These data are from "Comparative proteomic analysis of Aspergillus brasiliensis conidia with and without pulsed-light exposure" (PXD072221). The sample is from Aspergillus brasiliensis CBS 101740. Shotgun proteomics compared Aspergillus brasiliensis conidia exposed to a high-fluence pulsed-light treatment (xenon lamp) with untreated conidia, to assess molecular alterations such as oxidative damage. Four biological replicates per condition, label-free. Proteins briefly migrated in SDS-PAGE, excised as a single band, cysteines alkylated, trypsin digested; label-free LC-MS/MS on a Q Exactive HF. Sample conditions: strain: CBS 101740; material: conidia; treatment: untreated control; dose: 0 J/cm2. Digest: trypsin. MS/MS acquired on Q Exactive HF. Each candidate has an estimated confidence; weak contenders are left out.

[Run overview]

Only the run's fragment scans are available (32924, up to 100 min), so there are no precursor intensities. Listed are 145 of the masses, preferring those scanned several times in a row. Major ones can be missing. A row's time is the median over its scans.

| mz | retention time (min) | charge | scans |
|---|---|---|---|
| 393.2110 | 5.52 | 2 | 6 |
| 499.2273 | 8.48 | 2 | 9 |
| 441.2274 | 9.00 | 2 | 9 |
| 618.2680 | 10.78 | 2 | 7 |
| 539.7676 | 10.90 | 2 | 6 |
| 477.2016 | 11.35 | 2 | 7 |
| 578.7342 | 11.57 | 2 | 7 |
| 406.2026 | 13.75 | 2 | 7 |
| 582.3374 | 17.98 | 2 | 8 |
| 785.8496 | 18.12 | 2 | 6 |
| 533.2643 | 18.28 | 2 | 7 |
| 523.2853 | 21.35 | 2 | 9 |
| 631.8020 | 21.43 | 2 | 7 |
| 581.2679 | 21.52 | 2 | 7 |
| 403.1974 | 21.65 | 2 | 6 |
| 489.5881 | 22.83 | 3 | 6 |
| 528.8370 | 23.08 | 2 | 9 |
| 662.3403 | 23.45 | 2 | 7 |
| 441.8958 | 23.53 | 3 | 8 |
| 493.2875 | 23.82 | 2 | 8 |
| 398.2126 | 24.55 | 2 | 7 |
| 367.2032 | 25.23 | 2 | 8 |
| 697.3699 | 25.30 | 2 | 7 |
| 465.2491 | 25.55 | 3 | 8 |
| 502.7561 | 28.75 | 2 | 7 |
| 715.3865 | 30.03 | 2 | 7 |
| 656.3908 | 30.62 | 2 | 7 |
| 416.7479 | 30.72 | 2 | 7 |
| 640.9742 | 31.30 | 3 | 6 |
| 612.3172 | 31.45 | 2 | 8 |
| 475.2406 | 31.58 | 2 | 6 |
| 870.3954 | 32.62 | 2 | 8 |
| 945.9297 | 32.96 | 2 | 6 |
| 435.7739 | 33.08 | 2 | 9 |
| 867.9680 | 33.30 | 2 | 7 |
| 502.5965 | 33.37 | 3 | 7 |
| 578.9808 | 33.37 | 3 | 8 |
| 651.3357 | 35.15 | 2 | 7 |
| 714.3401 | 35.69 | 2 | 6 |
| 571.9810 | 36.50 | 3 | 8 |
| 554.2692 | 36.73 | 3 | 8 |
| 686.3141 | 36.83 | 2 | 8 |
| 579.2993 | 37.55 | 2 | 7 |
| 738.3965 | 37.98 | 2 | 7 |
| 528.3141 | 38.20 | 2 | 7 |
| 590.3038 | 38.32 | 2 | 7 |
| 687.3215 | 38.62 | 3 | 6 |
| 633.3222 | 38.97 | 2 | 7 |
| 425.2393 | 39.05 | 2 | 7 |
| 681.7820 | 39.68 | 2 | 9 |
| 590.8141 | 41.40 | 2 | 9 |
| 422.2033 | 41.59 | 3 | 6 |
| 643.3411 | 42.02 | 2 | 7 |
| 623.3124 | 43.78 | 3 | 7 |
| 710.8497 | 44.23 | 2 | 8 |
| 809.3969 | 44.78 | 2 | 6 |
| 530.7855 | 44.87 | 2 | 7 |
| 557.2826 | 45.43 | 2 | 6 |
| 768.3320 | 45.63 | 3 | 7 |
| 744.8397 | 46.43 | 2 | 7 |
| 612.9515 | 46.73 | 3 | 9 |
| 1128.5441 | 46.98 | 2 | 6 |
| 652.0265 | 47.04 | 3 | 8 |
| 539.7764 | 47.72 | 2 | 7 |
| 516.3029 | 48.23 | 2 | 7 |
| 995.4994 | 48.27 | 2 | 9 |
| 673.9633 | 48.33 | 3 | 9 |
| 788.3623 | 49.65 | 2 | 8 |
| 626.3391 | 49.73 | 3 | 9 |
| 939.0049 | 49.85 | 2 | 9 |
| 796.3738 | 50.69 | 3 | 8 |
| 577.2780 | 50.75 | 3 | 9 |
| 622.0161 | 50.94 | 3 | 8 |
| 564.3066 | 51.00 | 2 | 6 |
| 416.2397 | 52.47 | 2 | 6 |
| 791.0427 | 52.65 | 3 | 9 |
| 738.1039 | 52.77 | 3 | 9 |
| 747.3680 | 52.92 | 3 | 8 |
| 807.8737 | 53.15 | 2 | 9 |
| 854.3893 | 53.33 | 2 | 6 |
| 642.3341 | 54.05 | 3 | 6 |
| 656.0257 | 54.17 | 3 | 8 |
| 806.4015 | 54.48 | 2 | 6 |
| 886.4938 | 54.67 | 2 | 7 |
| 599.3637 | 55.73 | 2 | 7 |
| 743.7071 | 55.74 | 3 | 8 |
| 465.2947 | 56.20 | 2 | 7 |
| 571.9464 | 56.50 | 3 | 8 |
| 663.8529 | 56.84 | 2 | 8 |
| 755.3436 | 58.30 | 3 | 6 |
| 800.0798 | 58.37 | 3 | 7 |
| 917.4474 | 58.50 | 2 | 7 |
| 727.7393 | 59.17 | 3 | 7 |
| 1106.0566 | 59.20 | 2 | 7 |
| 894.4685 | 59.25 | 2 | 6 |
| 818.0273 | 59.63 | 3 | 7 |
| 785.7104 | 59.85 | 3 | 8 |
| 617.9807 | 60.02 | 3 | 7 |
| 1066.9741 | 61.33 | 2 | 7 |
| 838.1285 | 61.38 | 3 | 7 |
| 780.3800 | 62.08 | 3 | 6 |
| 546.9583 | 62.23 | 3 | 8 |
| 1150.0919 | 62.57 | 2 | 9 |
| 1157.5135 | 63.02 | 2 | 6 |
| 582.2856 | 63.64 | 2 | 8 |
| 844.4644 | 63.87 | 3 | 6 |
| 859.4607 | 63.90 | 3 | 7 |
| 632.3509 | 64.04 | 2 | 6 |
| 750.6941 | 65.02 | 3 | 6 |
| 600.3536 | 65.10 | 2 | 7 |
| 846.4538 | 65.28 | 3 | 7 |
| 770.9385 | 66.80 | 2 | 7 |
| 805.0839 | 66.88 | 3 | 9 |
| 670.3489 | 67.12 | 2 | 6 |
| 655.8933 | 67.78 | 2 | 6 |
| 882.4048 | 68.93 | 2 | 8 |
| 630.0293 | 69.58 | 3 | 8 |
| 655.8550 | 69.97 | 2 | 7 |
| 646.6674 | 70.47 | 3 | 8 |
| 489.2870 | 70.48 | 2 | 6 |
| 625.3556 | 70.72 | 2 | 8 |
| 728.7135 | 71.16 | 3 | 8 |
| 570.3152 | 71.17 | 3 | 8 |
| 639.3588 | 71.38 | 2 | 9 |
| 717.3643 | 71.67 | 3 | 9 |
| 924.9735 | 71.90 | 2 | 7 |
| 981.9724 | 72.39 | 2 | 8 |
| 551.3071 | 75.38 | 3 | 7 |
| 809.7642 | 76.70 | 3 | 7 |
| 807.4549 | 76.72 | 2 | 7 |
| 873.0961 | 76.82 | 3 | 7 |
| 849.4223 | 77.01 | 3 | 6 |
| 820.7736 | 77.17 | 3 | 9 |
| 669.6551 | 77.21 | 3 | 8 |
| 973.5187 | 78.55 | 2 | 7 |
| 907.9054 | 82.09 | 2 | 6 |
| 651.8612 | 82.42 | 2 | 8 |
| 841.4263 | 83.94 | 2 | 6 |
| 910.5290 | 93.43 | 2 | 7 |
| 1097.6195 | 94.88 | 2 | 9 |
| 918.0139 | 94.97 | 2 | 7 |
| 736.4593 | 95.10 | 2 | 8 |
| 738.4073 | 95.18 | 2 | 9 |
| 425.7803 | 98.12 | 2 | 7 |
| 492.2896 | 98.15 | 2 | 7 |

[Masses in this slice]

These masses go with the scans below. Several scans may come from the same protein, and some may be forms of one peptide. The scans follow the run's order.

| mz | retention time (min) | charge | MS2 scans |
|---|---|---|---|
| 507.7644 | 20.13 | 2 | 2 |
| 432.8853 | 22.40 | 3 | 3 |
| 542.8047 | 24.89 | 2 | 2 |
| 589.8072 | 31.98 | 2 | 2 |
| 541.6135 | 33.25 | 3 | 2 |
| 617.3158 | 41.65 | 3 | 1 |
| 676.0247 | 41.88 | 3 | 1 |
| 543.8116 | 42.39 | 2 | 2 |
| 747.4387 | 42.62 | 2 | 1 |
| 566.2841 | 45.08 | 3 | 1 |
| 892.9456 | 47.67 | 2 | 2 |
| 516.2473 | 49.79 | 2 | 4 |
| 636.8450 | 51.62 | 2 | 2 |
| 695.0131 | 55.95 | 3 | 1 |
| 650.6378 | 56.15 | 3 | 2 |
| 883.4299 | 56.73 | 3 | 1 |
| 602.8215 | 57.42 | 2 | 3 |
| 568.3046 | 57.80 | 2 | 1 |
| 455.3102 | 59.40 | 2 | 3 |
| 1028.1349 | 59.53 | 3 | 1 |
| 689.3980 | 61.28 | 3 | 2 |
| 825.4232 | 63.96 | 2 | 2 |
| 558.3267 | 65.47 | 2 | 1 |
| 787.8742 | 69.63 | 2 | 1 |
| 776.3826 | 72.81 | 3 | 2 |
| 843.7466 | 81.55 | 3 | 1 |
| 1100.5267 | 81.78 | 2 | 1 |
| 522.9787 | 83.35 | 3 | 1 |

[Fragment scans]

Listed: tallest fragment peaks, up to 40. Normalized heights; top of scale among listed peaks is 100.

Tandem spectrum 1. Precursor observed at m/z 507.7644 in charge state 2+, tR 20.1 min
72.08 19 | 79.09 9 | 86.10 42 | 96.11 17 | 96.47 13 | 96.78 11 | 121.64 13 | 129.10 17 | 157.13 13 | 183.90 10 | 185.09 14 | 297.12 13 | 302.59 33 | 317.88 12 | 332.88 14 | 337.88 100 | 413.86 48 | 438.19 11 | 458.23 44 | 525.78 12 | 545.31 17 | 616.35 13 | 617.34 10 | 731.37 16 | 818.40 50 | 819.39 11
Interpretation: VPSDAGEALR (confidence 99%)
Source protein: Rab GDP dissociation inhibitor (ASPBRDRAFT_115553, A0A1L9UXN8)
Ions assigned:
72.08 19 imm V | 79.09 9 unknown | 86.10 42 imm L/I | 96.11 17 unknown | 96.47 13 unknown | 96.78 11 unknown | 121.64 13 unknown | 129.10 17 unknown | 157.13 13 unknown | 183.90 10 unknown | 185.09 14 unknown | 297.12 13 unknown | 302.59 33 unknown | 317.88 12 unknown | 332.88 14 unknown | 337.88 100 unknown | 413.86 48 unknown | 438.19 11 unknown | 458.23 44 y9++ | 525.78 12 unknown | 545.31 17 y5+ | 616.35 13 y6+ | 617.34 10 unknown | 731.37 16 y7+ | 818.40 50 y8+ | 819.39 11 unknown

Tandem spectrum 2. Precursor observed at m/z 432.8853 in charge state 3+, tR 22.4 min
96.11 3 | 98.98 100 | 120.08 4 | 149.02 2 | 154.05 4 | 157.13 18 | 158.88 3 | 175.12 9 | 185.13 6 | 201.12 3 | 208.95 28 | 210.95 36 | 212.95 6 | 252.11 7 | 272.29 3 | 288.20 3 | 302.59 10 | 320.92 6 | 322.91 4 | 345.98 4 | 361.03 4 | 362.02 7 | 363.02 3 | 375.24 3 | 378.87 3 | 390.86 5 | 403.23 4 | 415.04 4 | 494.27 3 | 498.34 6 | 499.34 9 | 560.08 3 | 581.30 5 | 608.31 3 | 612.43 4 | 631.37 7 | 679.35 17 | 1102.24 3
Interpretation: no confident match

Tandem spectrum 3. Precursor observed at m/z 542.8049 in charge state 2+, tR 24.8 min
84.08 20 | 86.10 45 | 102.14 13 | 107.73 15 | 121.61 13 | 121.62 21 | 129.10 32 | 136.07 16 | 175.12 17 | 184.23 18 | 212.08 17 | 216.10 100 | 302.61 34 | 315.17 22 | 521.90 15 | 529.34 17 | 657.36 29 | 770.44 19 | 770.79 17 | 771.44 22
Interpretation: unassigned

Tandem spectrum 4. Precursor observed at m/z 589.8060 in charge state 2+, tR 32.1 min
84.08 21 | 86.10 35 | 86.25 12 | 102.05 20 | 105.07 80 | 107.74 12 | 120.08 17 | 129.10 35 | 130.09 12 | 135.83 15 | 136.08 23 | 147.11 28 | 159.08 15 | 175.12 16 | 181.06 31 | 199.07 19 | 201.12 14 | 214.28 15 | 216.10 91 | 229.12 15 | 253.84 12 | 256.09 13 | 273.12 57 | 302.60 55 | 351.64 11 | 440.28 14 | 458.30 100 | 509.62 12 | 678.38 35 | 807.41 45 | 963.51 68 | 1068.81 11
Interpretation: SQGVEGYPTLK (confidence 99%)
Source protein: Protein disulfide-isomerase (ASPBRDRAFT_191653, A0A1L9UUR7)
Ions assigned:
84.08 21 imm K-NH3 | 86.10 35 imm L/I | 86.25 12 unknown | 102.05 20 imm E | 105.07 80 unknown | 107.74 12 unknown | 120.08 17 unknown | 129.10 35 y1-H2O+ | 130.09 12 y1-NH3+ | 135.83 15 unknown | 136.08 23 imm Y | 147.11 28 y1+ | 159.08 15 unknown | 175.12 16 unknown | 181.06 31 unknown | 199.07 19 b2-NH3+ | 201.12 14 internal VE-CO | 214.28 15 unknown | 216.10 91 b2+ | 229.12 15 internal VE | 253.84 12 unknown | 256.09 13 b3-NH3+ | 273.12 57 b3+ | 302.60 55 unknown | 351.64 11 unknown | 440.28 14 y4-H2O+ | 458.30 100 y4+ | 509.62 12 unknown | 678.38 35 y6+ | 807.41 45 y7+ | 963.51 68 y9+ | 1068.81 11 unknown

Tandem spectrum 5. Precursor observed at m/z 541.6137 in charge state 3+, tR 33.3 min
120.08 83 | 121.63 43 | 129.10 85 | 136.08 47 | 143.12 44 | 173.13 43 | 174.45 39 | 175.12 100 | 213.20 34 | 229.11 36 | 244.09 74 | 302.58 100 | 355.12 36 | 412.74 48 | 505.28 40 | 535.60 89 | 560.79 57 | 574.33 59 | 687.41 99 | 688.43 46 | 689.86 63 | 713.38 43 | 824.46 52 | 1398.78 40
Interpretation: QDQLENAHLQIGTR (confidence 90%)
Source protein: SH3 domain-containing protein (ASPBRDRAFT_125583, A0A1L9UJS9)
Ions assigned:
120.08 83 unknown | 121.63 43 unknown | 129.10 85 unknown | 136.08 47 unknown | 143.12 44 unknown | 173.13 43 unknown | 174.45 39 unknown | 175.12 100 y1+ | 213.20 34 unknown | 229.11 36 unknown | 244.09 74 b2+ | 302.58 100 unknown | 355.12 36 b3-NH3+ | 412.74 48 y7++ | 505.28 40 y9++ | 535.60 89 precursor-H2O+++ | 560.79 57 y10-H2O++ | 574.33 59 y5+ | 687.41 99 y6+ | 688.43 46 unknown | 689.86 63 unknown | 713.38 43 unknown | 824.46 52 y7+ | 1398.78 40 unknown

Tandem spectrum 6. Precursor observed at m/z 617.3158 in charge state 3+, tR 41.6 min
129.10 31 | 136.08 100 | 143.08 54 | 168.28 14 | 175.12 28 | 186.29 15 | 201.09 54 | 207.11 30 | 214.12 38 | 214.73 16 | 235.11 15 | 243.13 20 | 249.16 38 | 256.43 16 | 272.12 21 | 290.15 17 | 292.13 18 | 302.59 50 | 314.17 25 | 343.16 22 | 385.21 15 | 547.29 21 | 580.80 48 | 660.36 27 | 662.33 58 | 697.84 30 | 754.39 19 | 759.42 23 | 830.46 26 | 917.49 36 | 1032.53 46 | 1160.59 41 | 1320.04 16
Interpretation: AAAELAYGADSAVLKEDR (confidence 99%)
Source protein: Aspartate aminotransferase (ASPBRDRAFT_75586, A0A1L9UGV4)
Ions assigned:
129.10 31 unknown | 136.08 100 imm Y | 143.08 54 b2+ | 168.28 14 unknown | 175.12 28 y1+ | 186.29 15 unknown | 201.09 54 internal AE | 207.11 30 internal AY-CO | 214.12 38 b3+ | 214.73 16 unknown | 235.11 15 internal AY | 243.13 20 internal EL | 249.16 38 unknown | 256.43 16 unknown | 272.12 21 internal AAE | 290.15 17 y2+ | 292.13 18 internal AYG | 302.59 50 unknown | 314.17 25 internal AEL | 343.16 22 b4+ | 385.21 15 internal AAEL | 547.29 21 y4+ | 580.80 48 y11++ | 660.36 27 y5+ | 662.33 58 y12++ | 697.84 30 y13++ | 754.39 19 y14++ | 759.42 23 y6+ | 830.46 26 y7+ | 917.49 36 y8+ | 1032.53 46 y9+ | 1160.59 41 y11+ | 1320.04 16 unknown

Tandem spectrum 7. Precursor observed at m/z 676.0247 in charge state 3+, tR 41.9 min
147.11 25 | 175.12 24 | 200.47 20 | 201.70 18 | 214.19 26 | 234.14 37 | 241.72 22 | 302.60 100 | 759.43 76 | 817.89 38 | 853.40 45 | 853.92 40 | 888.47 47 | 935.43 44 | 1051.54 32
Interpretation: LKQFTATGQYEGQNLLSK (confidence 90%)
Source protein: Alpha-mannosidase (ASPBRDRAFT_115517, A0A1L9UVH3)
Ions assigned:
147.11 25 y1+ | 175.12 24 unknown | 200.47 20 unknown | 201.70 18 unknown | 214.19 26 a2+ | 234.14 37 y2+ | 241.72 22 unknown | 302.60 100 unknown | 759.43 76 y7+ | 817.89 38 unknown | 853.40 45 unknown | 853.92 40 unknown | 888.47 47 y8+ | 935.43 44 unknown | 1051.54 32 y9+

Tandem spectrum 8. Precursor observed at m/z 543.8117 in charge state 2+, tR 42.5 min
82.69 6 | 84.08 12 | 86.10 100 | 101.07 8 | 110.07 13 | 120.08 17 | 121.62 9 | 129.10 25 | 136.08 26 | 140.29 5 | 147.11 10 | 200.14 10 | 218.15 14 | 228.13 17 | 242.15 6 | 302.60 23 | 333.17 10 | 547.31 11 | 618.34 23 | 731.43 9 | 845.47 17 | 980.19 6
Interpretation: GAINIATIDAK (confidence 99%)
Source protein: Protein disulfide-isomerase (ASPBRDRAFT_191653, A0A1L9UUR7)
Ions assigned:
82.69 6 unknown | 84.08 12 imm K-NH3 | 86.10 100 imm L/I | 101.07 8 a2+ | 110.07 13 unknown | 120.08 17 unknown | 121.62 9 unknown | 129.10 25 y1-H2O+ | 136.08 26 unknown | 140.29 5 unknown | 147.11 10 y1+ | 200.14 10 y2-H2O+ | 218.15 14 y2+ | 228.13 17 internal IN | 242.15 6 b3+ | 302.60 23 unknown | 333.17 10 y3+ | 547.31 11 y5+ | 618.34 23 y6+ | 731.43 9 y7+ | 845.47 17 y8+ | 980.19 6 unknown

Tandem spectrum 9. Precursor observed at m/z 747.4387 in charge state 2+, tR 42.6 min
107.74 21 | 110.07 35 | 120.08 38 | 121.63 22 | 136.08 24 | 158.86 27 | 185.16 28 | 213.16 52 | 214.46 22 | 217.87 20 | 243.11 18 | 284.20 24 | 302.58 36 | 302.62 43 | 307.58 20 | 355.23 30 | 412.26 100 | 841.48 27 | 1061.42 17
Interpretation: VIAAAQVSGITAPPAK (confidence 90%)
Source protein: Probable acetate kinase (ASPBRDRAFT_51827, A0A1L9UX41)
Ions assigned:
107.74 21 unknown | 110.07 35 unknown | 120.08 38 unknown | 121.63 22 unknown | 136.08 24 unknown | 158.86 27 unknown | 185.16 28 a2+ | 213.16 52 b2+ | 214.46 22 unknown | 217.87 20 unknown | 243.11 18 unknown | 284.20 24 b3+ | 302.58 36 unknown | 302.62 43 unknown | 307.58 20 unknown | 355.23 30 b4+ | 412.26 100 y4+ | 841.48 27 y9+ | 1061.42 17 unknown

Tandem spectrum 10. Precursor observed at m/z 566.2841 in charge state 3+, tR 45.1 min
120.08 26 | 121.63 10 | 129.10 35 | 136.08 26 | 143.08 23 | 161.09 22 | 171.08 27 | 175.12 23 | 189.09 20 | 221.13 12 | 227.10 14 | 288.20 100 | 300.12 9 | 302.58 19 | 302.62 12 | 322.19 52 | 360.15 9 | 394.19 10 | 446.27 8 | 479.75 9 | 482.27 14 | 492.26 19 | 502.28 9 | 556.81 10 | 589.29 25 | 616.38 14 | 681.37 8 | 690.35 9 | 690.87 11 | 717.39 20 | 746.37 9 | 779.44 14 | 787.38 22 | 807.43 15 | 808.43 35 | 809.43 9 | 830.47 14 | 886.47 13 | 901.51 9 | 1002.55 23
Interpretation: STETFETALKEGDLR (confidence 99%)
Source protein: Protein transport protein SEC31 (ASPBRDRAFT_39048, A0A1L9UYA8)
Ions assigned:
120.08 26 imm F | 121.63 10 unknown | 129.10 35 unknown | 136.08 26 unknown | 143.08 23 unknown | 161.09 22 a2+ | 171.08 27 b2-H2O+ | 175.12 23 y1+ | 189.09 20 b2+ | 221.13 12 unknown | 227.10 14 unknown | 288.20 100 y2+ | 300.12 9 b3-H2O+ | 302.58 19 unknown | 302.62 12 unknown | 322.19 52 unknown | 360.15 9 unknown | 394.19 10 unknown | 446.27 8 unknown | 479.75 9 unknown | 482.27 14 unknown | 492.26 19 unknown | 502.28 9 unknown | 556.81 10 unknown | 589.29 25 y5+ | 616.38 14 unknown | 681.37 8 unknown | 690.35 9 y12++ | 690.87 11 unknown | 717.39 20 y6+ | 746.37 9 y13-NH3++ | 779.44 14 unknown | 787.38 22 unknown | 807.43 15 unknown | 808.43 35 unknown | 809.43 9 unknown | 830.47 14 y7+ | 886.47 13 unknown | 901.51 9 y8+ | 1002.55 23 y9+

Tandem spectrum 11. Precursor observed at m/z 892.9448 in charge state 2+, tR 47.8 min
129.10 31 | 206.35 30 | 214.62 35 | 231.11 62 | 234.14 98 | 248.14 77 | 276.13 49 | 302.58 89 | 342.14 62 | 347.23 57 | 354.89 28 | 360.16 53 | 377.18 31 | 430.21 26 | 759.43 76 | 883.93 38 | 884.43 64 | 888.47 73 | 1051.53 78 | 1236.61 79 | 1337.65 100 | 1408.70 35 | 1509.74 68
Relative to scan 7, this peptide measures about 241.18 Da lighter. The peaks in common include that scan's y2+, y7+, y8+ and y9+.
Interpretation: QFTATGQYEGQNLLSK (confidence 99%)
Source protein: Alpha-mannosidase (ASPBRDRAFT_115517, A0A1L9UVH3)
Ions assigned:
129.10 31 y1-H2O+ | 206.35 30 unknown | 214.62 35 unknown | 231.11 62 unknown | 234.14 98 y2+ | 248.14 77 a2+ | 276.13 49 b2+ | 302.58 89 unknown | 342.14 62 unknown | 347.23 57 y3+ | 354.89 28 unknown | 360.16 53 b3-NH3+ | 377.18 31 b3+ | 430.21 26 b4-H2O+ | 759.43 76 y7+ | 883.93 38 precursor-H2O++ | 884.43 64 precursor-NH3++ | 888.47 73 y8+ | 1051.53 78 y9+ | 1236.61 79 y11+ | 1337.65 100 y12+ | 1408.70 35 y13+ | 1509.74 68 y14+

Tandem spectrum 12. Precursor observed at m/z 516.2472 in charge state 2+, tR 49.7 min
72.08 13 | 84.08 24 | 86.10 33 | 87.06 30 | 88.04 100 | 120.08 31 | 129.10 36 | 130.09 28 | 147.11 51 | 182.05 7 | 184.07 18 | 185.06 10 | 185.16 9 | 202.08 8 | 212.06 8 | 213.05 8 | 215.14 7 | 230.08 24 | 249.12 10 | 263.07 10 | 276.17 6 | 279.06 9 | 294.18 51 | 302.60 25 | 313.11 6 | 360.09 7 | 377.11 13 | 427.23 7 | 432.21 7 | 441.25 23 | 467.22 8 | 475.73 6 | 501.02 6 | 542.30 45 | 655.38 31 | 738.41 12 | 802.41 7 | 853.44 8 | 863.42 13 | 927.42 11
Interpretation: NDM(+15.99)ITFFK (confidence 99%)
Source protein: Uncharacterized protein (ASPBRDRAFT_179032, A0A1L9UH85)
Ions assigned:
72.08 13 unknown | 84.08 24 imm K-NH3 | 86.10 33 imm L/I | 87.06 30 a1+ | 88.04 100 imm D | 120.08 31 imm F | 129.10 36 y1-H2O+ | 130.09 28 y1-NH3+ | 147.11 51 y1+ | 182.05 7 unknown | 184.07 18 unknown | 185.06 10 unknown | 185.16 9 unknown | 202.08 8 a2+ | 212.06 8 b2-H2O+ | 213.05 8 b2-NH3+ | 215.14 7 internal IT | 230.08 24 b2+ | 249.12 10 internal TF | 263.07 10 internal DM(+15.99) | 276.17 6 y2-H2O+ | 279.06 9 unknown | 294.18 51 y2+ | 302.60 25 unknown | 313.11 6 b3-CH4SO+ | 360.09 7 b3-NH3+ | 377.11 13 b3+ | 427.23 7 unknown | 432.21 7 unknown | 441.25 23 y3+ | 467.22 8 unknown | 475.73 6 unknown | 501.02 6 unknown | 542.30 45 y4+ | 655.38 31 y5+ | 738.41 12 y6-CH4SO+ | 802.41 7 y6+ | 853.44 8 unknown | 863.42 13 unknown | 927.42 11 unknown

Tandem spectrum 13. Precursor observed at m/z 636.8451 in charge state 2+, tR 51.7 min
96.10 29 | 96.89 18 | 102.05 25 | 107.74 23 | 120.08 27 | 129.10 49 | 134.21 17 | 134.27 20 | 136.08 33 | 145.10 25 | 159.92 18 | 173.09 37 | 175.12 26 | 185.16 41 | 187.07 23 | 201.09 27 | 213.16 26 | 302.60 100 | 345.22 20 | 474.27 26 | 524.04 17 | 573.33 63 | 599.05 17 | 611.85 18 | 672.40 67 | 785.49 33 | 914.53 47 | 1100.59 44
Interpretation: ATGEELVVEGLR (confidence 99%)
Source protein: Rab GDP dissociation inhibitor (ASPBRDRAFT_115553, A0A1L9UXN8)
Ions assigned:
96.10 29 unknown | 96.89 18 unknown | 102.05 25 imm E | 107.74 23 unknown | 120.08 27 unknown | 129.10 49 unknown | 134.21 17 unknown | 134.27 20 unknown | 136.08 33 unknown | 145.10 25 a2+ | 159.92 18 unknown | 173.09 37 b2+ | 175.12 26 y1+ | 185.16 41 internal LV-CO | 187.07 23 internal GE | 201.09 27 unknown | 213.16 26 internal LV | 302.60 100 unknown | 345.22 20 y3+ | 474.27 26 y4+ | 524.04 17 unknown | 573.33 63 y5+ | 599.05 17 unknown | 611.85 18 unknown | 672.40 67 y6+ | 785.49 33 y7+ | 914.53 47 y8+ | 1100.59 44 y10+

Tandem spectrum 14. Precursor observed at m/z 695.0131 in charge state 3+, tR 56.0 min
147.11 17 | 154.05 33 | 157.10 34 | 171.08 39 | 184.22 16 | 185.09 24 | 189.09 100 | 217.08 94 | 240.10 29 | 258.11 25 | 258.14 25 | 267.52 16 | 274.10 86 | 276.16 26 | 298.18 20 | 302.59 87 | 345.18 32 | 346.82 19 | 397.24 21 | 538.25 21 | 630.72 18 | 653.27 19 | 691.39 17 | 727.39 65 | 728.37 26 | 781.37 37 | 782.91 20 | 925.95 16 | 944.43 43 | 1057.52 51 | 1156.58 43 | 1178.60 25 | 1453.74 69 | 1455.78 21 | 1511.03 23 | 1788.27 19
Interpretation: SEGVEQPSIVLYKDFDEK (confidence 99%)
Source protein: Protein disulfide-isomerase (ASPBRDRAFT_191653, A0A1L9UUR7)
Ions assigned:
147.11 17 y1+ | 154.05 33 unknown | 157.10 34 internal GV | 171.08 39 unknown | 184.22 16 unknown | 185.09 24 internal PS | 189.09 100 a2+ | 217.08 94 b2+ | 240.10 29 internal EQ-H2O | 258.11 25 internal EQ | 258.14 25 y2-H2O+ | 267.52 16 unknown | 274.10 86 b3+ | 276.16 26 y2+ | 298.18 20 internal PSI | 302.59 87 unknown | 345.18 32 unknown | 346.82 19 unknown | 397.24 21 internal PSIV | 538.25 21 y4+ | 630.72 18 unknown | 653.27 19 y5+ | 691.39 17 unknown | 727.39 65 y12++ | 728.37 26 unknown | 781.37 37 y6+ | 782.91 20 y13-NH3++ | 925.95 16 unknown | 944.43 43 y7+ | 1057.52 51 y8+ | 1156.58 43 y9+ | 1178.60 25 unknown | 1453.74 69 y12+ | 1455.78 21 unknown | 1511.03 23 unknown | 1788.27 19 unknown

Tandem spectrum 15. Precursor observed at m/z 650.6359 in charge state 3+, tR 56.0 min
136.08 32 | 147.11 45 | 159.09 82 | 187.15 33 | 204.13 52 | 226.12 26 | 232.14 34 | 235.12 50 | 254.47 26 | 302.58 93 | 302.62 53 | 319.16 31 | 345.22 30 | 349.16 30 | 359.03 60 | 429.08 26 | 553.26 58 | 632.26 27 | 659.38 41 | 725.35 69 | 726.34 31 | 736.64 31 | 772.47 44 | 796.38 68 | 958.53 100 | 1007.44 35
Interpretation: WNPHNPNFFATASFDGK (confidence 90%)
Source protein: Protein transport protein SEC31 (ASPBRDRAFT_39048, A0A1L9UYA8)
Ions assigned:
136.08 32 unknown | 147.11 45 y1+ | 159.09 82 imm W | 187.15 33 unknown | 204.13 52 y2+ | 226.12 26 unknown | 232.14 34 unknown | 235.12 50 unknown | 254.47 26 unknown | 302.58 93 unknown | 302.62 53 unknown | 319.16 31 y3+ | 345.22 30 unknown | 349.16 30 internal NPH | 359.03 60 unknown | 429.08 26 unknown | 553.26 58 y5+ | 632.26 27 b5-NH3+ | 659.38 41 unknown | 725.35 69 y7+ | 726.34 31 unknown | 736.64 31 unknown | 772.47 44 unknown | 796.38 68 y8+ | 958.53 100 unknown | 1007.44 35 b8+
Likely interfering peptide: LTQGELSNLIGR, charge 2, m/z 650.86; its peaks: 232.14 y2+ | 345.22 y3+ | 659.38 y6+ | 772.47 y7+ | 958.53 y9+

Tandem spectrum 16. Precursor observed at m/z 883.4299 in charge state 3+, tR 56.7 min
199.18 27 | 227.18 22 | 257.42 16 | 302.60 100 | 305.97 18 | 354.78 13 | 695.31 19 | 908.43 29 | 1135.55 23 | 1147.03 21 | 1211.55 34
Interpretation: LLEGEEQRLC(+57.02)EGVGAVNVC(+57.02)VSSSR (confidence 60%)
Ions assigned:
199.18 27 a2+ | 227.18 22 b2+ | 257.42 16 unknown | 302.60 100 unknown | 305.97 18 unknown | 354.78 13 unknown | 695.31 19 y6+ | 908.43 29 y8+ | 1135.55 23 y11+ | 1147.03 21 y21++ | 1211.55 34 y22++

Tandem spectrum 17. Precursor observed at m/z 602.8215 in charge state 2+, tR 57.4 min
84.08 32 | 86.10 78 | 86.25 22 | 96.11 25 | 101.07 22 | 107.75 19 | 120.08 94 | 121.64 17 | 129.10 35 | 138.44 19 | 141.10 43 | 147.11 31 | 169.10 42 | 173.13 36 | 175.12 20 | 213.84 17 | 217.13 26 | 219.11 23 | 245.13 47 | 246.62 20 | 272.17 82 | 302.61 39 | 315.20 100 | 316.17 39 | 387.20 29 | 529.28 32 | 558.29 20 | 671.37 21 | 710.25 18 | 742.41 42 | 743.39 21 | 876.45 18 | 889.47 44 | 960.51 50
Interpretation: FPAFAIQDPAK (confidence 99%)
Source protein: Protein disulfide-isomerase (ASPBRDRAFT_191653, A0A1L9UUR7)
Ions assigned:
84.08 32 imm K-NH3 | 86.10 78 imm L/I | 86.25 22 unknown | 96.11 25 unknown | 101.07 22 imm Q | 107.75 19 unknown | 120.08 94 imm F | 121.64 17 unknown | 129.10 35 y1-H2O+ | 138.44 19 unknown | 141.10 43 internal PA-CO | 147.11 31 y1+ | 169.10 42 internal PA | 173.13 36 unknown | 175.12 20 unknown | 213.84 17 unknown | 217.13 26 a2+ | 219.11 23 internal AF | 245.13 47 b2+ | 246.62 20 unknown | 272.17 82 unknown | 302.61 39 unknown | 315.20 100 y3+ | 316.17 39 b3+ | 387.20 29 internal PAFA | 529.28 32 y10++ | 558.29 20 y5+ | 671.37 21 y6+ | 710.25 18 unknown | 742.41 42 y7+ | 743.39 21 unknown | 876.45 18 unknown | 889.47 44 y8+ | 960.51 50 y9+

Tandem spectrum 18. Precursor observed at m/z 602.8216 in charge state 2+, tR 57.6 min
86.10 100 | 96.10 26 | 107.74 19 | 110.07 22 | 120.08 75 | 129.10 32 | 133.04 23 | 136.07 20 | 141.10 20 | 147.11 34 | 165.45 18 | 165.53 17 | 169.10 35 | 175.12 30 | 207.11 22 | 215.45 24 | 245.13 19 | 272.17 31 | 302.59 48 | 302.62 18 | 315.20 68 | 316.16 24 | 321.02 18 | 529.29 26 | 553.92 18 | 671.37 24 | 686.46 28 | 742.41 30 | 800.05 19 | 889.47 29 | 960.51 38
The same precursor as scan 17 and at about the same time. Recurring here: that scan's b3+, y1+, y3+, y6+, y7+, y8+, y9+ and y10++.
Interpretation: FPAFAIQDPAK (confidence 99%)
Source protein: Protein disulfide-isomerase (ASPBRDRAFT_191653, A0A1L9UUR7)
Ions assigned:
86.10 100 imm L/I | 96.10 26 unknown | 107.74 19 unknown | 110.07 22 unknown | 120.08 75 imm F | 129.10 32 y1-H2O+ | 133.04 23 unknown | 136.07 20 unknown | 141.10 20 internal PA-CO | 147.11 34 y1+ | 165.45 18 unknown | 165.53 17 unknown | 169.10 35 internal PA | 175.12 30 unknown | 207.11 22 unknown | 215.45 24 unknown | 245.13 19 b2+ | 272.17 31 unknown | 302.59 48 unknown | 302.62 18 unknown | 315.20 68 y3+ | 316.16 24 b3+ | 321.02 18 unknown | 529.29 26 y10++ | 553.92 18 unknown | 671.37 24 y6+ | 686.46 28 unknown | 742.41 30 y7+ | 800.05 19 unknown | 889.47 29 y8+ | 960.51 38 y9+

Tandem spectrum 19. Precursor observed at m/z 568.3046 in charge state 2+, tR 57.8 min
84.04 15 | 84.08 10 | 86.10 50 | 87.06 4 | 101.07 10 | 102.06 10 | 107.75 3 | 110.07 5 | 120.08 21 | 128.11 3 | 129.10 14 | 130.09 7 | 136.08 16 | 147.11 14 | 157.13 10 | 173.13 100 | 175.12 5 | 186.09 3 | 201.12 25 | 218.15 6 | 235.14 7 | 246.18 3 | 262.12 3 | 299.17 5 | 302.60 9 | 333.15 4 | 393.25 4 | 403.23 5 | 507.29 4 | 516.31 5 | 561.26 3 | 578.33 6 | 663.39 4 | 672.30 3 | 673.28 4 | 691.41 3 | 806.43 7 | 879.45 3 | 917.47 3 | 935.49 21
Interpretation: TVEDLANFVK (confidence 99%)
Source protein: Protein disulfide-isomerase (ASPBRDRAFT_191653, A0A1L9UUR7)
Ions assigned:
84.04 15 imm E-H2O | 84.08 10 imm K-NH3 | 86.10 50 imm L/I | 87.06 4 imm N | 101.07 10 unknown | 102.06 10 imm E | 107.75 3 unknown | 110.07 5 unknown | 120.08 21 imm F | 128.11 3 unknown | 129.10 14 y1-H2O+ | 130.09 7 y1-NH3+ | 136.08 16 unknown | 147.11 14 y1+ | 157.13 10 unknown | 173.13 100 a2+ | 175.12 5 unknown | 186.09 3 internal AN | 201.12 25 b2+ | 218.15 6 unknown | 235.14 7 unknown | 246.18 3 y2+ | 262.12 3 internal NF | 299.17 5 internal LAN | 302.60 9 unknown | 333.15 4 internal ANF | 393.25 4 y3+ | 403.23 5 unknown | 507.29 4 y4+ | 516.31 5 unknown | 561.26 3 unknown | 578.33 6 y5+ | 663.39 4 unknown | 672.30 3 unknown | 673.28 4 unknown | 691.41 3 y6+ | 806.43 7 y7+ | 879.45 3 unknown | 917.47 3 y8-H2O+ | 935.49 21 y8+

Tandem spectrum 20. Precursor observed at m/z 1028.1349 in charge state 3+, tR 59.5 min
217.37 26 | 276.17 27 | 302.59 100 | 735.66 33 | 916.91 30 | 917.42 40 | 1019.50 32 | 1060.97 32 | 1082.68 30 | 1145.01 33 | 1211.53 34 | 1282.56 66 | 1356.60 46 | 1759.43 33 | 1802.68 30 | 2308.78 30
Interpretation: AAVQFGSMGLNGDAADVDIDENREEAETR selected as M+2 (confidence 60%)
Source protein: RNA polymerase II degradation factor 1 (ASPBRDRAFT_117017, A0A1L9UWI9), if the peptide is right
Ions assigned:
217.37 26 unknown | 276.17 27 y2+ | 302.59 100 unknown | 735.66 33 unknown | 916.91 30 y16++ | 917.42 40 y16++ isotope | 1019.50 32 unknown | 1060.97 32 unknown | 1082.68 30 unknown | 1145.01 33 y21++ | 1211.53 34 unknown | 1282.56 66 y24++ | 1356.60 46 unknown | 1759.43 33 unknown | 1802.68 30 unknown | 2308.78 30 unknown

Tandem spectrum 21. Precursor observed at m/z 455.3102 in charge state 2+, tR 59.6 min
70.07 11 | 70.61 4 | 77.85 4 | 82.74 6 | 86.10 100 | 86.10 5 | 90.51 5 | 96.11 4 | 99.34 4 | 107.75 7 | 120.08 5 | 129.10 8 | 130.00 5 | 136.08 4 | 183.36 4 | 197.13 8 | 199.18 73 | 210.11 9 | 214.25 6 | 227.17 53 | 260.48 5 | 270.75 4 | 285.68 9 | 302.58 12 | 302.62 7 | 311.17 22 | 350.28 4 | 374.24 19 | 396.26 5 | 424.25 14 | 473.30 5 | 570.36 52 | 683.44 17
Interpretation: LLIPVNLK (confidence 95%)
Source protein: ATP citrate synthase (ASPBRDRAFT_113999, A0A1L9V0K1)
Ions assigned:
70.07 11 imm P | 70.61 4 unknown | 77.85 4 unknown | 82.74 6 unknown | 86.10 100 imm L/I | 86.10 5 unknown | 90.51 5 unknown | 96.11 4 unknown | 99.34 4 unknown | 107.75 7 unknown | 120.08 5 unknown | 129.10 8 y1-H2O+ | 130.00 5 unknown | 136.08 4 unknown | 183.36 4 unknown | 197.13 8 internal PV | 199.18 73 a2+ | 210.11 9 unknown | 214.25 6 unknown | 227.17 53 b2+ | 260.48 5 unknown | 270.75 4 unknown | 285.68 9 y5++ | 302.58 12 unknown | 302.62 7 unknown | 311.17 22 internal PVN | 350.28 4 unknown | 374.24 19 y3+ | 396.26 5 unknown | 424.25 14 internal IPVN | 473.30 5 y4+ | 570.36 52 y5+ | 683.44 17 y6+

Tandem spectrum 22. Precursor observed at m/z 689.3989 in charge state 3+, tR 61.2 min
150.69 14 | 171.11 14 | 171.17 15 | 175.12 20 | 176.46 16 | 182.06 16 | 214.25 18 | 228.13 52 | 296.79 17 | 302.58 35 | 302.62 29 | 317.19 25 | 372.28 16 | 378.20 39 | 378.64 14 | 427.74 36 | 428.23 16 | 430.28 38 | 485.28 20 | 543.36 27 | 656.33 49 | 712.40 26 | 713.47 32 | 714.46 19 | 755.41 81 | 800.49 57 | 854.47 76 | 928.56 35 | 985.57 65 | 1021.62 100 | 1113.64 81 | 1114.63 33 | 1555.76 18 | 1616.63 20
Interpretation: DRSPTVVVVGAGQSGLIIAAR (confidence 99%)
Source protein: FAD/NAD(P)-binding domain-containing protein (ASPBRDRAFT_30847, A0A1L9UHM4)
Ions assigned:
150.69 14 unknown | 171.11 14 internal GL | 171.17 15 unknown | 175.12 20 y1+ | 176.46 16 unknown | 182.06 16 unknown | 214.25 18 unknown | 228.13 52 internal VGA | 296.79 17 unknown | 302.58 35 unknown | 302.62 29 unknown | 317.19 25 y3+ | 372.28 16 unknown | 378.20 39 b7++ | 378.64 14 unknown | 427.74 36 b8++ | 428.23 16 unknown | 430.28 38 y4+ | 485.28 20 unknown | 543.36 27 y5+ | 656.33 49 b6+ | 712.40 26 unknown | 713.47 32 y7+ | 714.46 19 unknown | 755.41 81 b7+ | 800.49 57 y8+ | 854.47 76 b8+ | 928.56 35 y9+ | 985.57 65 y10+ | 1021.62 100 unknown | 1113.64 81 y12+ | 1114.63 33 unknown | 1555.76 18 unknown | 1616.63 20 unknown

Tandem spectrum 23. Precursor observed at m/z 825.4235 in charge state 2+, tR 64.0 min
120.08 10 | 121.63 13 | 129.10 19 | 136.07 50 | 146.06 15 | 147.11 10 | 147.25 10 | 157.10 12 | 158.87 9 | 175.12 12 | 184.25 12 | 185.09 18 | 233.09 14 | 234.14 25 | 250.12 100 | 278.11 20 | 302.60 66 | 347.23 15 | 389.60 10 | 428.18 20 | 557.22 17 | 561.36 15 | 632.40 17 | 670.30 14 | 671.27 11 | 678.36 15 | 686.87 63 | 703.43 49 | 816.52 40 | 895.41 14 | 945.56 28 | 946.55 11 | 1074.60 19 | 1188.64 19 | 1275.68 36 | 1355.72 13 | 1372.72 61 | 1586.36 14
Interpretation: NYPSNEEIAATLLSK (confidence 99%)
Source protein: ATP citrate synthase (ASPBRDRAFT_113999, A0A1L9V0K1)
Ions assigned:
120.08 10 unknown | 121.63 13 unknown | 129.10 19 y1-H2O+ | 136.07 50 imm Y | 146.06 15 unknown | 147.11 10 y1+ | 147.25 10 unknown | 157.10 12 internal PS-CO | 158.87 9 unknown | 175.12 12 unknown | 184.25 12 unknown | 185.09 18 internal PS | 233.09 14 unknown | 234.14 25 y2+ | 250.12 100 a2+ | 278.11 20 b2+ | 302.60 66 unknown | 347.23 15 y3+ | 389.60 10 unknown | 428.18 20 unknown | 557.22 17 internal PSNEE | 561.36 15 y5+ | 632.40 17 y6+ | 670.30 14 internal PSNEEI | 671.27 11 unknown | 678.36 15 y13-NH3++ | 686.87 63 y13++ | 703.43 49 y7+ | 816.52 40 y8+ | 895.41 14 unknown | 945.56 28 y9+ | 946.55 11 unknown | 1074.60 19 y10+ | 1188.64 19 y11+ | 1275.68 36 y12+ | 1355.72 13 y13-NH3+ | 1372.72 61 y13+ | 1586.36 14 unknown

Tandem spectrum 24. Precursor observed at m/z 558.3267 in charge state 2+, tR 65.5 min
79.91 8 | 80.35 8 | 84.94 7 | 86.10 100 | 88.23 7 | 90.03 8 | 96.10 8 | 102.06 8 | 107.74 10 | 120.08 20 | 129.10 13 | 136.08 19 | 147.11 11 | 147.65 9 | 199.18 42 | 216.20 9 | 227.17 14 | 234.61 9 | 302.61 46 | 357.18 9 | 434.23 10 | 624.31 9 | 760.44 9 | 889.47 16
Interpretation: LLELNVWTK (confidence 75%)
Source protein: FAD/NAD(P)-binding domain-containing protein (ASPBRDRAFT_30847, A0A1L9UHM4), if the peptide is right
Ions assigned:
79.91 8 unknown | 80.35 8 unknown | 84.94 7 unknown | 86.10 100 imm L/I | 88.23 7 unknown | 90.03 8 unknown | 96.10 8 unknown | 102.06 8 imm E | 107.74 10 unknown | 120.08 20 unknown | 129.10 13 y1-H2O+ | 136.08 19 unknown | 147.11 11 y1+ | 147.65 9 unknown | 199.18 42 a2+ | 216.20 9 unknown | 227.17 14 b2+ | 234.61 9 unknown | 302.61 46 unknown | 357.18 9 internal ELN | 434.23 10 y3+ | 624.31 9 unknown | 760.44 9 y6+ | 889.47 16 y7+

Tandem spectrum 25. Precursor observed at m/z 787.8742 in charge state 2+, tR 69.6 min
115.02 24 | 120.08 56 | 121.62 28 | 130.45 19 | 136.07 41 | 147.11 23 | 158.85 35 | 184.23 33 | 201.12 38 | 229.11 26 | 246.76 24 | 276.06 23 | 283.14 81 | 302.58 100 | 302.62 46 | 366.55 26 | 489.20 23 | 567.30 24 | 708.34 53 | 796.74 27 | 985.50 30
Interpretation: no peptide assigned

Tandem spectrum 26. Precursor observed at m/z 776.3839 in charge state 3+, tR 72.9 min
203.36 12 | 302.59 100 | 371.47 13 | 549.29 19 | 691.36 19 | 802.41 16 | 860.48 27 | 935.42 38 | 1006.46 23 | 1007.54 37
Interpretation: KGLVEYLGFADQADEAADSLSK (confidence 90%)
Source protein: Protein transport protein SEC31 (ASPBRDRAFT_39048, A0A1L9UYA8)
Ions assigned:
203.36 12 unknown | 302.59 100 unknown | 371.47 13 unknown | 549.29 19 y5+ | 691.36 19 y7+ | 802.41 16 unknown | 860.48 27 b8+ | 935.42 38 y9+ | 1006.46 23 y10+ | 1007.54 37 b9+

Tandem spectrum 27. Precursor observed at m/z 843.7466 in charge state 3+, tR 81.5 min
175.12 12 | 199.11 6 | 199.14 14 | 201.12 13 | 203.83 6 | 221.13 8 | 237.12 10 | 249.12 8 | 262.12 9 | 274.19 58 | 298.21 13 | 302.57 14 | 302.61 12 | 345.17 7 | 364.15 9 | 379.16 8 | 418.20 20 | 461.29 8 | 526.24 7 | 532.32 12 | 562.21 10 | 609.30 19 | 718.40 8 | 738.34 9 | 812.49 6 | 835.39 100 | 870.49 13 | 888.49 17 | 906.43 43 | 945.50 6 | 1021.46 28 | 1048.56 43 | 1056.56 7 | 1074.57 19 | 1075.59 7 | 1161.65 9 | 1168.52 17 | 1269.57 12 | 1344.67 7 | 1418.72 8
Interpretation: EVQPIHLAWWTFDAPEGYDVR (confidence 99%)
Source protein: Uncharacterized protein (ASPBRDRAFT_179032, A0A1L9UH85)
Ions assigned:
175.12 12 y1+ | 199.11 6 unknown | 199.14 14 unknown | 201.12 13 a2+ | 203.83 6 unknown | 221.13 8 internal TF-CO | 237.12 10 unknown | 249.12 8 internal TF | 262.12 9 unknown | 274.19 58 y2+ | 298.21 13 unknown | 302.57 14 unknown | 302.61 12 unknown | 345.17 7 unknown | 364.15 9 internal TFD | 379.16 8 unknown | 418.20 20 y7++ | 461.29 8 internal PIHL | 526.24 7 unknown | 532.32 12 internal PIHLA | 562.21 10 internal PEGYD | 609.30 19 y5+ | 718.40 8 internal PIHLAW | 738.34 9 y6+ | 812.49 6 unknown | 835.39 100 y7+ | 870.49 13 b8-H2O+ | 888.49 17 b8+ | 906.43 43 y8+ | 945.50 6 unknown | 1021.46 28 y9+ | 1048.56 43 unknown | 1056.56 7 b9-H2O+ | 1074.57 19 b9+ | 1075.59 7 unknown | 1161.65 9 unknown | 1168.52 17 y10+ | 1269.57 12 y11+ | 1344.67 7 b11-NH3+ | 1418.72 8 unknown

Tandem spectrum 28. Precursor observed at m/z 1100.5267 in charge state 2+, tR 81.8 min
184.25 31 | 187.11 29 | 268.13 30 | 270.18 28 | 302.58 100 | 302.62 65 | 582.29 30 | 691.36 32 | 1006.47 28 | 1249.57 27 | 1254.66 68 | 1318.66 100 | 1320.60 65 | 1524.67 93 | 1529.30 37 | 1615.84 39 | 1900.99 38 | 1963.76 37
Interpretation: GLVEYLGFADQADEAADSLSK selected as M+1 (confidence 90%)
Source protein: Protein transport protein SEC31 (ASPBRDRAFT_39048, A0A1L9UYA8)
Ions assigned:
184.25 31 unknown | 187.11 29 unknown | 268.13 30 unknown | 270.18 28 b3+ | 302.58 100 unknown | 302.62 65 unknown | 582.29 30 unknown | 691.36 32 y7+ | 1006.47 28 y10+ | 1249.57 27 y12+ | 1254.66 68 unknown | 1318.66 100 unknown | 1320.60 65 y13+ | 1524.67 93 y15+ | 1529.30 37 unknown | 1615.84 39 unknown | 1900.99 38 unknown | 1963.76 37 unknown

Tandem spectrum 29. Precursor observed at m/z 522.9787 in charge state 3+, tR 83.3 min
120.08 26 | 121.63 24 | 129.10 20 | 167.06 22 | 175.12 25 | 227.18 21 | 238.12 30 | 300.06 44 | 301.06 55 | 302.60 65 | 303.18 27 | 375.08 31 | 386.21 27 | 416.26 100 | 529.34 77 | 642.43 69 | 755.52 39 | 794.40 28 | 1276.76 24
Interpretation: ESLQPGTVLILLAGR (confidence 90%)
Source protein: 60S ribosomal protein L6 (ASPBRDRAFT_64478, A0A1L9UQ94)
Ions assigned:
120.08 26 unknown | 121.63 24 unknown | 129.10 20 unknown | 167.06 22 unknown | 175.12 25 y1+ | 227.18 21 internal LI | 238.12 30 unknown | 300.06 44 unknown | 301.06 55 unknown | 302.60 65 unknown | 303.18 27 y3+ | 375.08 31 unknown | 386.21 27 unknown | 416.26 100 y4+ | 529.34 77 y5+ | 642.43 69 y6+ | 755.52 39 y7+ | 794.40 28 b8-H2O+ | 1276.76 24 unknown

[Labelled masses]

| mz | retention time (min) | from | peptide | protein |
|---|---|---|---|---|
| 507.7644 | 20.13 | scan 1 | VPSDAGEALR | Rab GDP dissociation inhibitor (A0A1L9UXN8) |
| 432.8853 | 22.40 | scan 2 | not assigned | - |
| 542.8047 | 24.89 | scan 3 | not assigned | - |
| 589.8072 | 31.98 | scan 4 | SQGVEGYPTLK | Protein disulfide-isomerase (A0A1L9UUR7) |
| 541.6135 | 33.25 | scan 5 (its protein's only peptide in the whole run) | QDQLENAHLQIGTR | SH3 domain-containing protein (A0A1L9UJS9) (rests on one peptide) |
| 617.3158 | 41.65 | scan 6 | AAAELAYGADSAVLKEDR | Aspartate aminotransferase (A0A1L9UGV4) |
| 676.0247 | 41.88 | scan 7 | LKQFTATGQYEGQNLLSK | Alpha-mannosidase (A0A1L9UVH3) |
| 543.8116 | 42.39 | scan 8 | GAINIATIDAK | Protein disulfide-isomerase (A0A1L9UUR7) |
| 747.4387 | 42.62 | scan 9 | VIAAAQVSGITAPPAK | Probable acetate kinase (A0A1L9UX41) |
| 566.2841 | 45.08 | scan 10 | STETFETALKEGDLR | Protein transport protein SEC31 (A0A1L9UYA8) |
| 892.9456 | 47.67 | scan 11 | QFTATGQYEGQNLLSK | Alpha-mannosidase (A0A1L9UVH3) |
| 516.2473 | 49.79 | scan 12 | NDM(+15.99)ITFFK | Uncharacterized protein (A0A1L9UH85) |
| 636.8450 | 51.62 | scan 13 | ATGEELVVEGLR | Rab GDP dissociation inhibitor (A0A1L9UXN8) |
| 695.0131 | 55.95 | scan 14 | SEGVEQPSIVLYKDFDEK | Protein disulfide-isomerase (A0A1L9UUR7) |
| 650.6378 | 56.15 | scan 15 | WNPHNPNFFATASFDGK | Protein transport protein SEC31 (A0A1L9UYA8) |
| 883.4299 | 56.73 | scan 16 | LLEGEEQRLC(+57.02)EGVGAVNVC(+57.02)VSSSR (uncertain) | - |
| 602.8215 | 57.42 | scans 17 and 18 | FPAFAIQDPAK | Protein disulfide-isomerase (A0A1L9UUR7) |
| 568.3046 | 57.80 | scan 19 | TVEDLANFVK | Protein disulfide-isomerase (A0A1L9UUR7) |
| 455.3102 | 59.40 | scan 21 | LLIPVNLK | ATP citrate synthase (A0A1L9V0K1) |
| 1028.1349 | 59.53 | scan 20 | AAVQFGSMGLNGDAADVDIDENREEAETR selected as M+2 (uncertain) | RNA polymerase II degradation factor 1 (A0A1L9UWI9), if the peptide is right |
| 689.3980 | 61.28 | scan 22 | DRSPTVVVVGAGQSGLIIAAR | FAD/NAD(P)-binding domain-containing protein (A0A1L9UHM4) |
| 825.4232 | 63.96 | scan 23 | NYPSNEEIAATLLSK | ATP citrate synthase (A0A1L9V0K1) |
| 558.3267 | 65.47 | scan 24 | LLELNVWTK (uncertain) | FAD/NAD(P)-binding domain-containing protein (A0A1L9UHM4), if the peptide is right |
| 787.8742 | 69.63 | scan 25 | not assigned | - |
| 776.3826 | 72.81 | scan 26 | KGLVEYLGFADQADEAADSLSK | Protein transport protein SEC31 (A0A1L9UYA8) |
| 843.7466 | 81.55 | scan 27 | EVQPIHLAWWTFDAPEGYDVR | Uncharacterized protein (A0A1L9UH85) |
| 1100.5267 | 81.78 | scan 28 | GLVEYLGFADQADEAADSLSK selected as M+1 | Protein transport protein SEC31 (A0A1L9UYA8) |
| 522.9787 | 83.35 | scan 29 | ESLQPGTVLILLAGR | 60S ribosomal protein L6 (A0A1L9UQ94) |

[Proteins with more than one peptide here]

- Scans 1 and 13: 2 peptides of Rab GDP dissociation inhibitor (ASPBRDRAFT_115553, A0A1L9UXN8). These scans cover residues 128-137 and 449-460 of its 468 residues.
- Scans 4, 8, 14, 17, 18 and 19: 5 peptides of Protein disulfide-isomerase (ASPBRDRAFT_191653, A0A1L9UUR7). These scans cover residues 92-102, 192-209, 279-289, 305-315 and 457-466 of its 515 residues.
- Scans 7 and 11: 2 peptides of Alpha-mannosidase (ASPBRDRAFT_115517, A0A1L9UVH3). These scans cover residues 33-50 of its 1089 residues.
- Scans 10, 15, 26 and 28: 4 peptides of Protein transport protein SEC31 (ASPBRDRAFT_39048, A0A1L9UYA8). These scans cover residues 308-324, 418-432 and 464-485 of its 1269 residues.
- Scans 12 and 27: 2 peptides of Uncharacterized protein (ASPBRDRAFT_179032, A0A1L9UH85). These scans cover residues 43-50 and 65-85 of its 141 residues.
- Scans 21 and 23: 2 peptides of ATP citrate synthase (ASPBRDRAFT_113999, A0A1L9V0K1). These scans cover residues 171-193 of its 485 residues.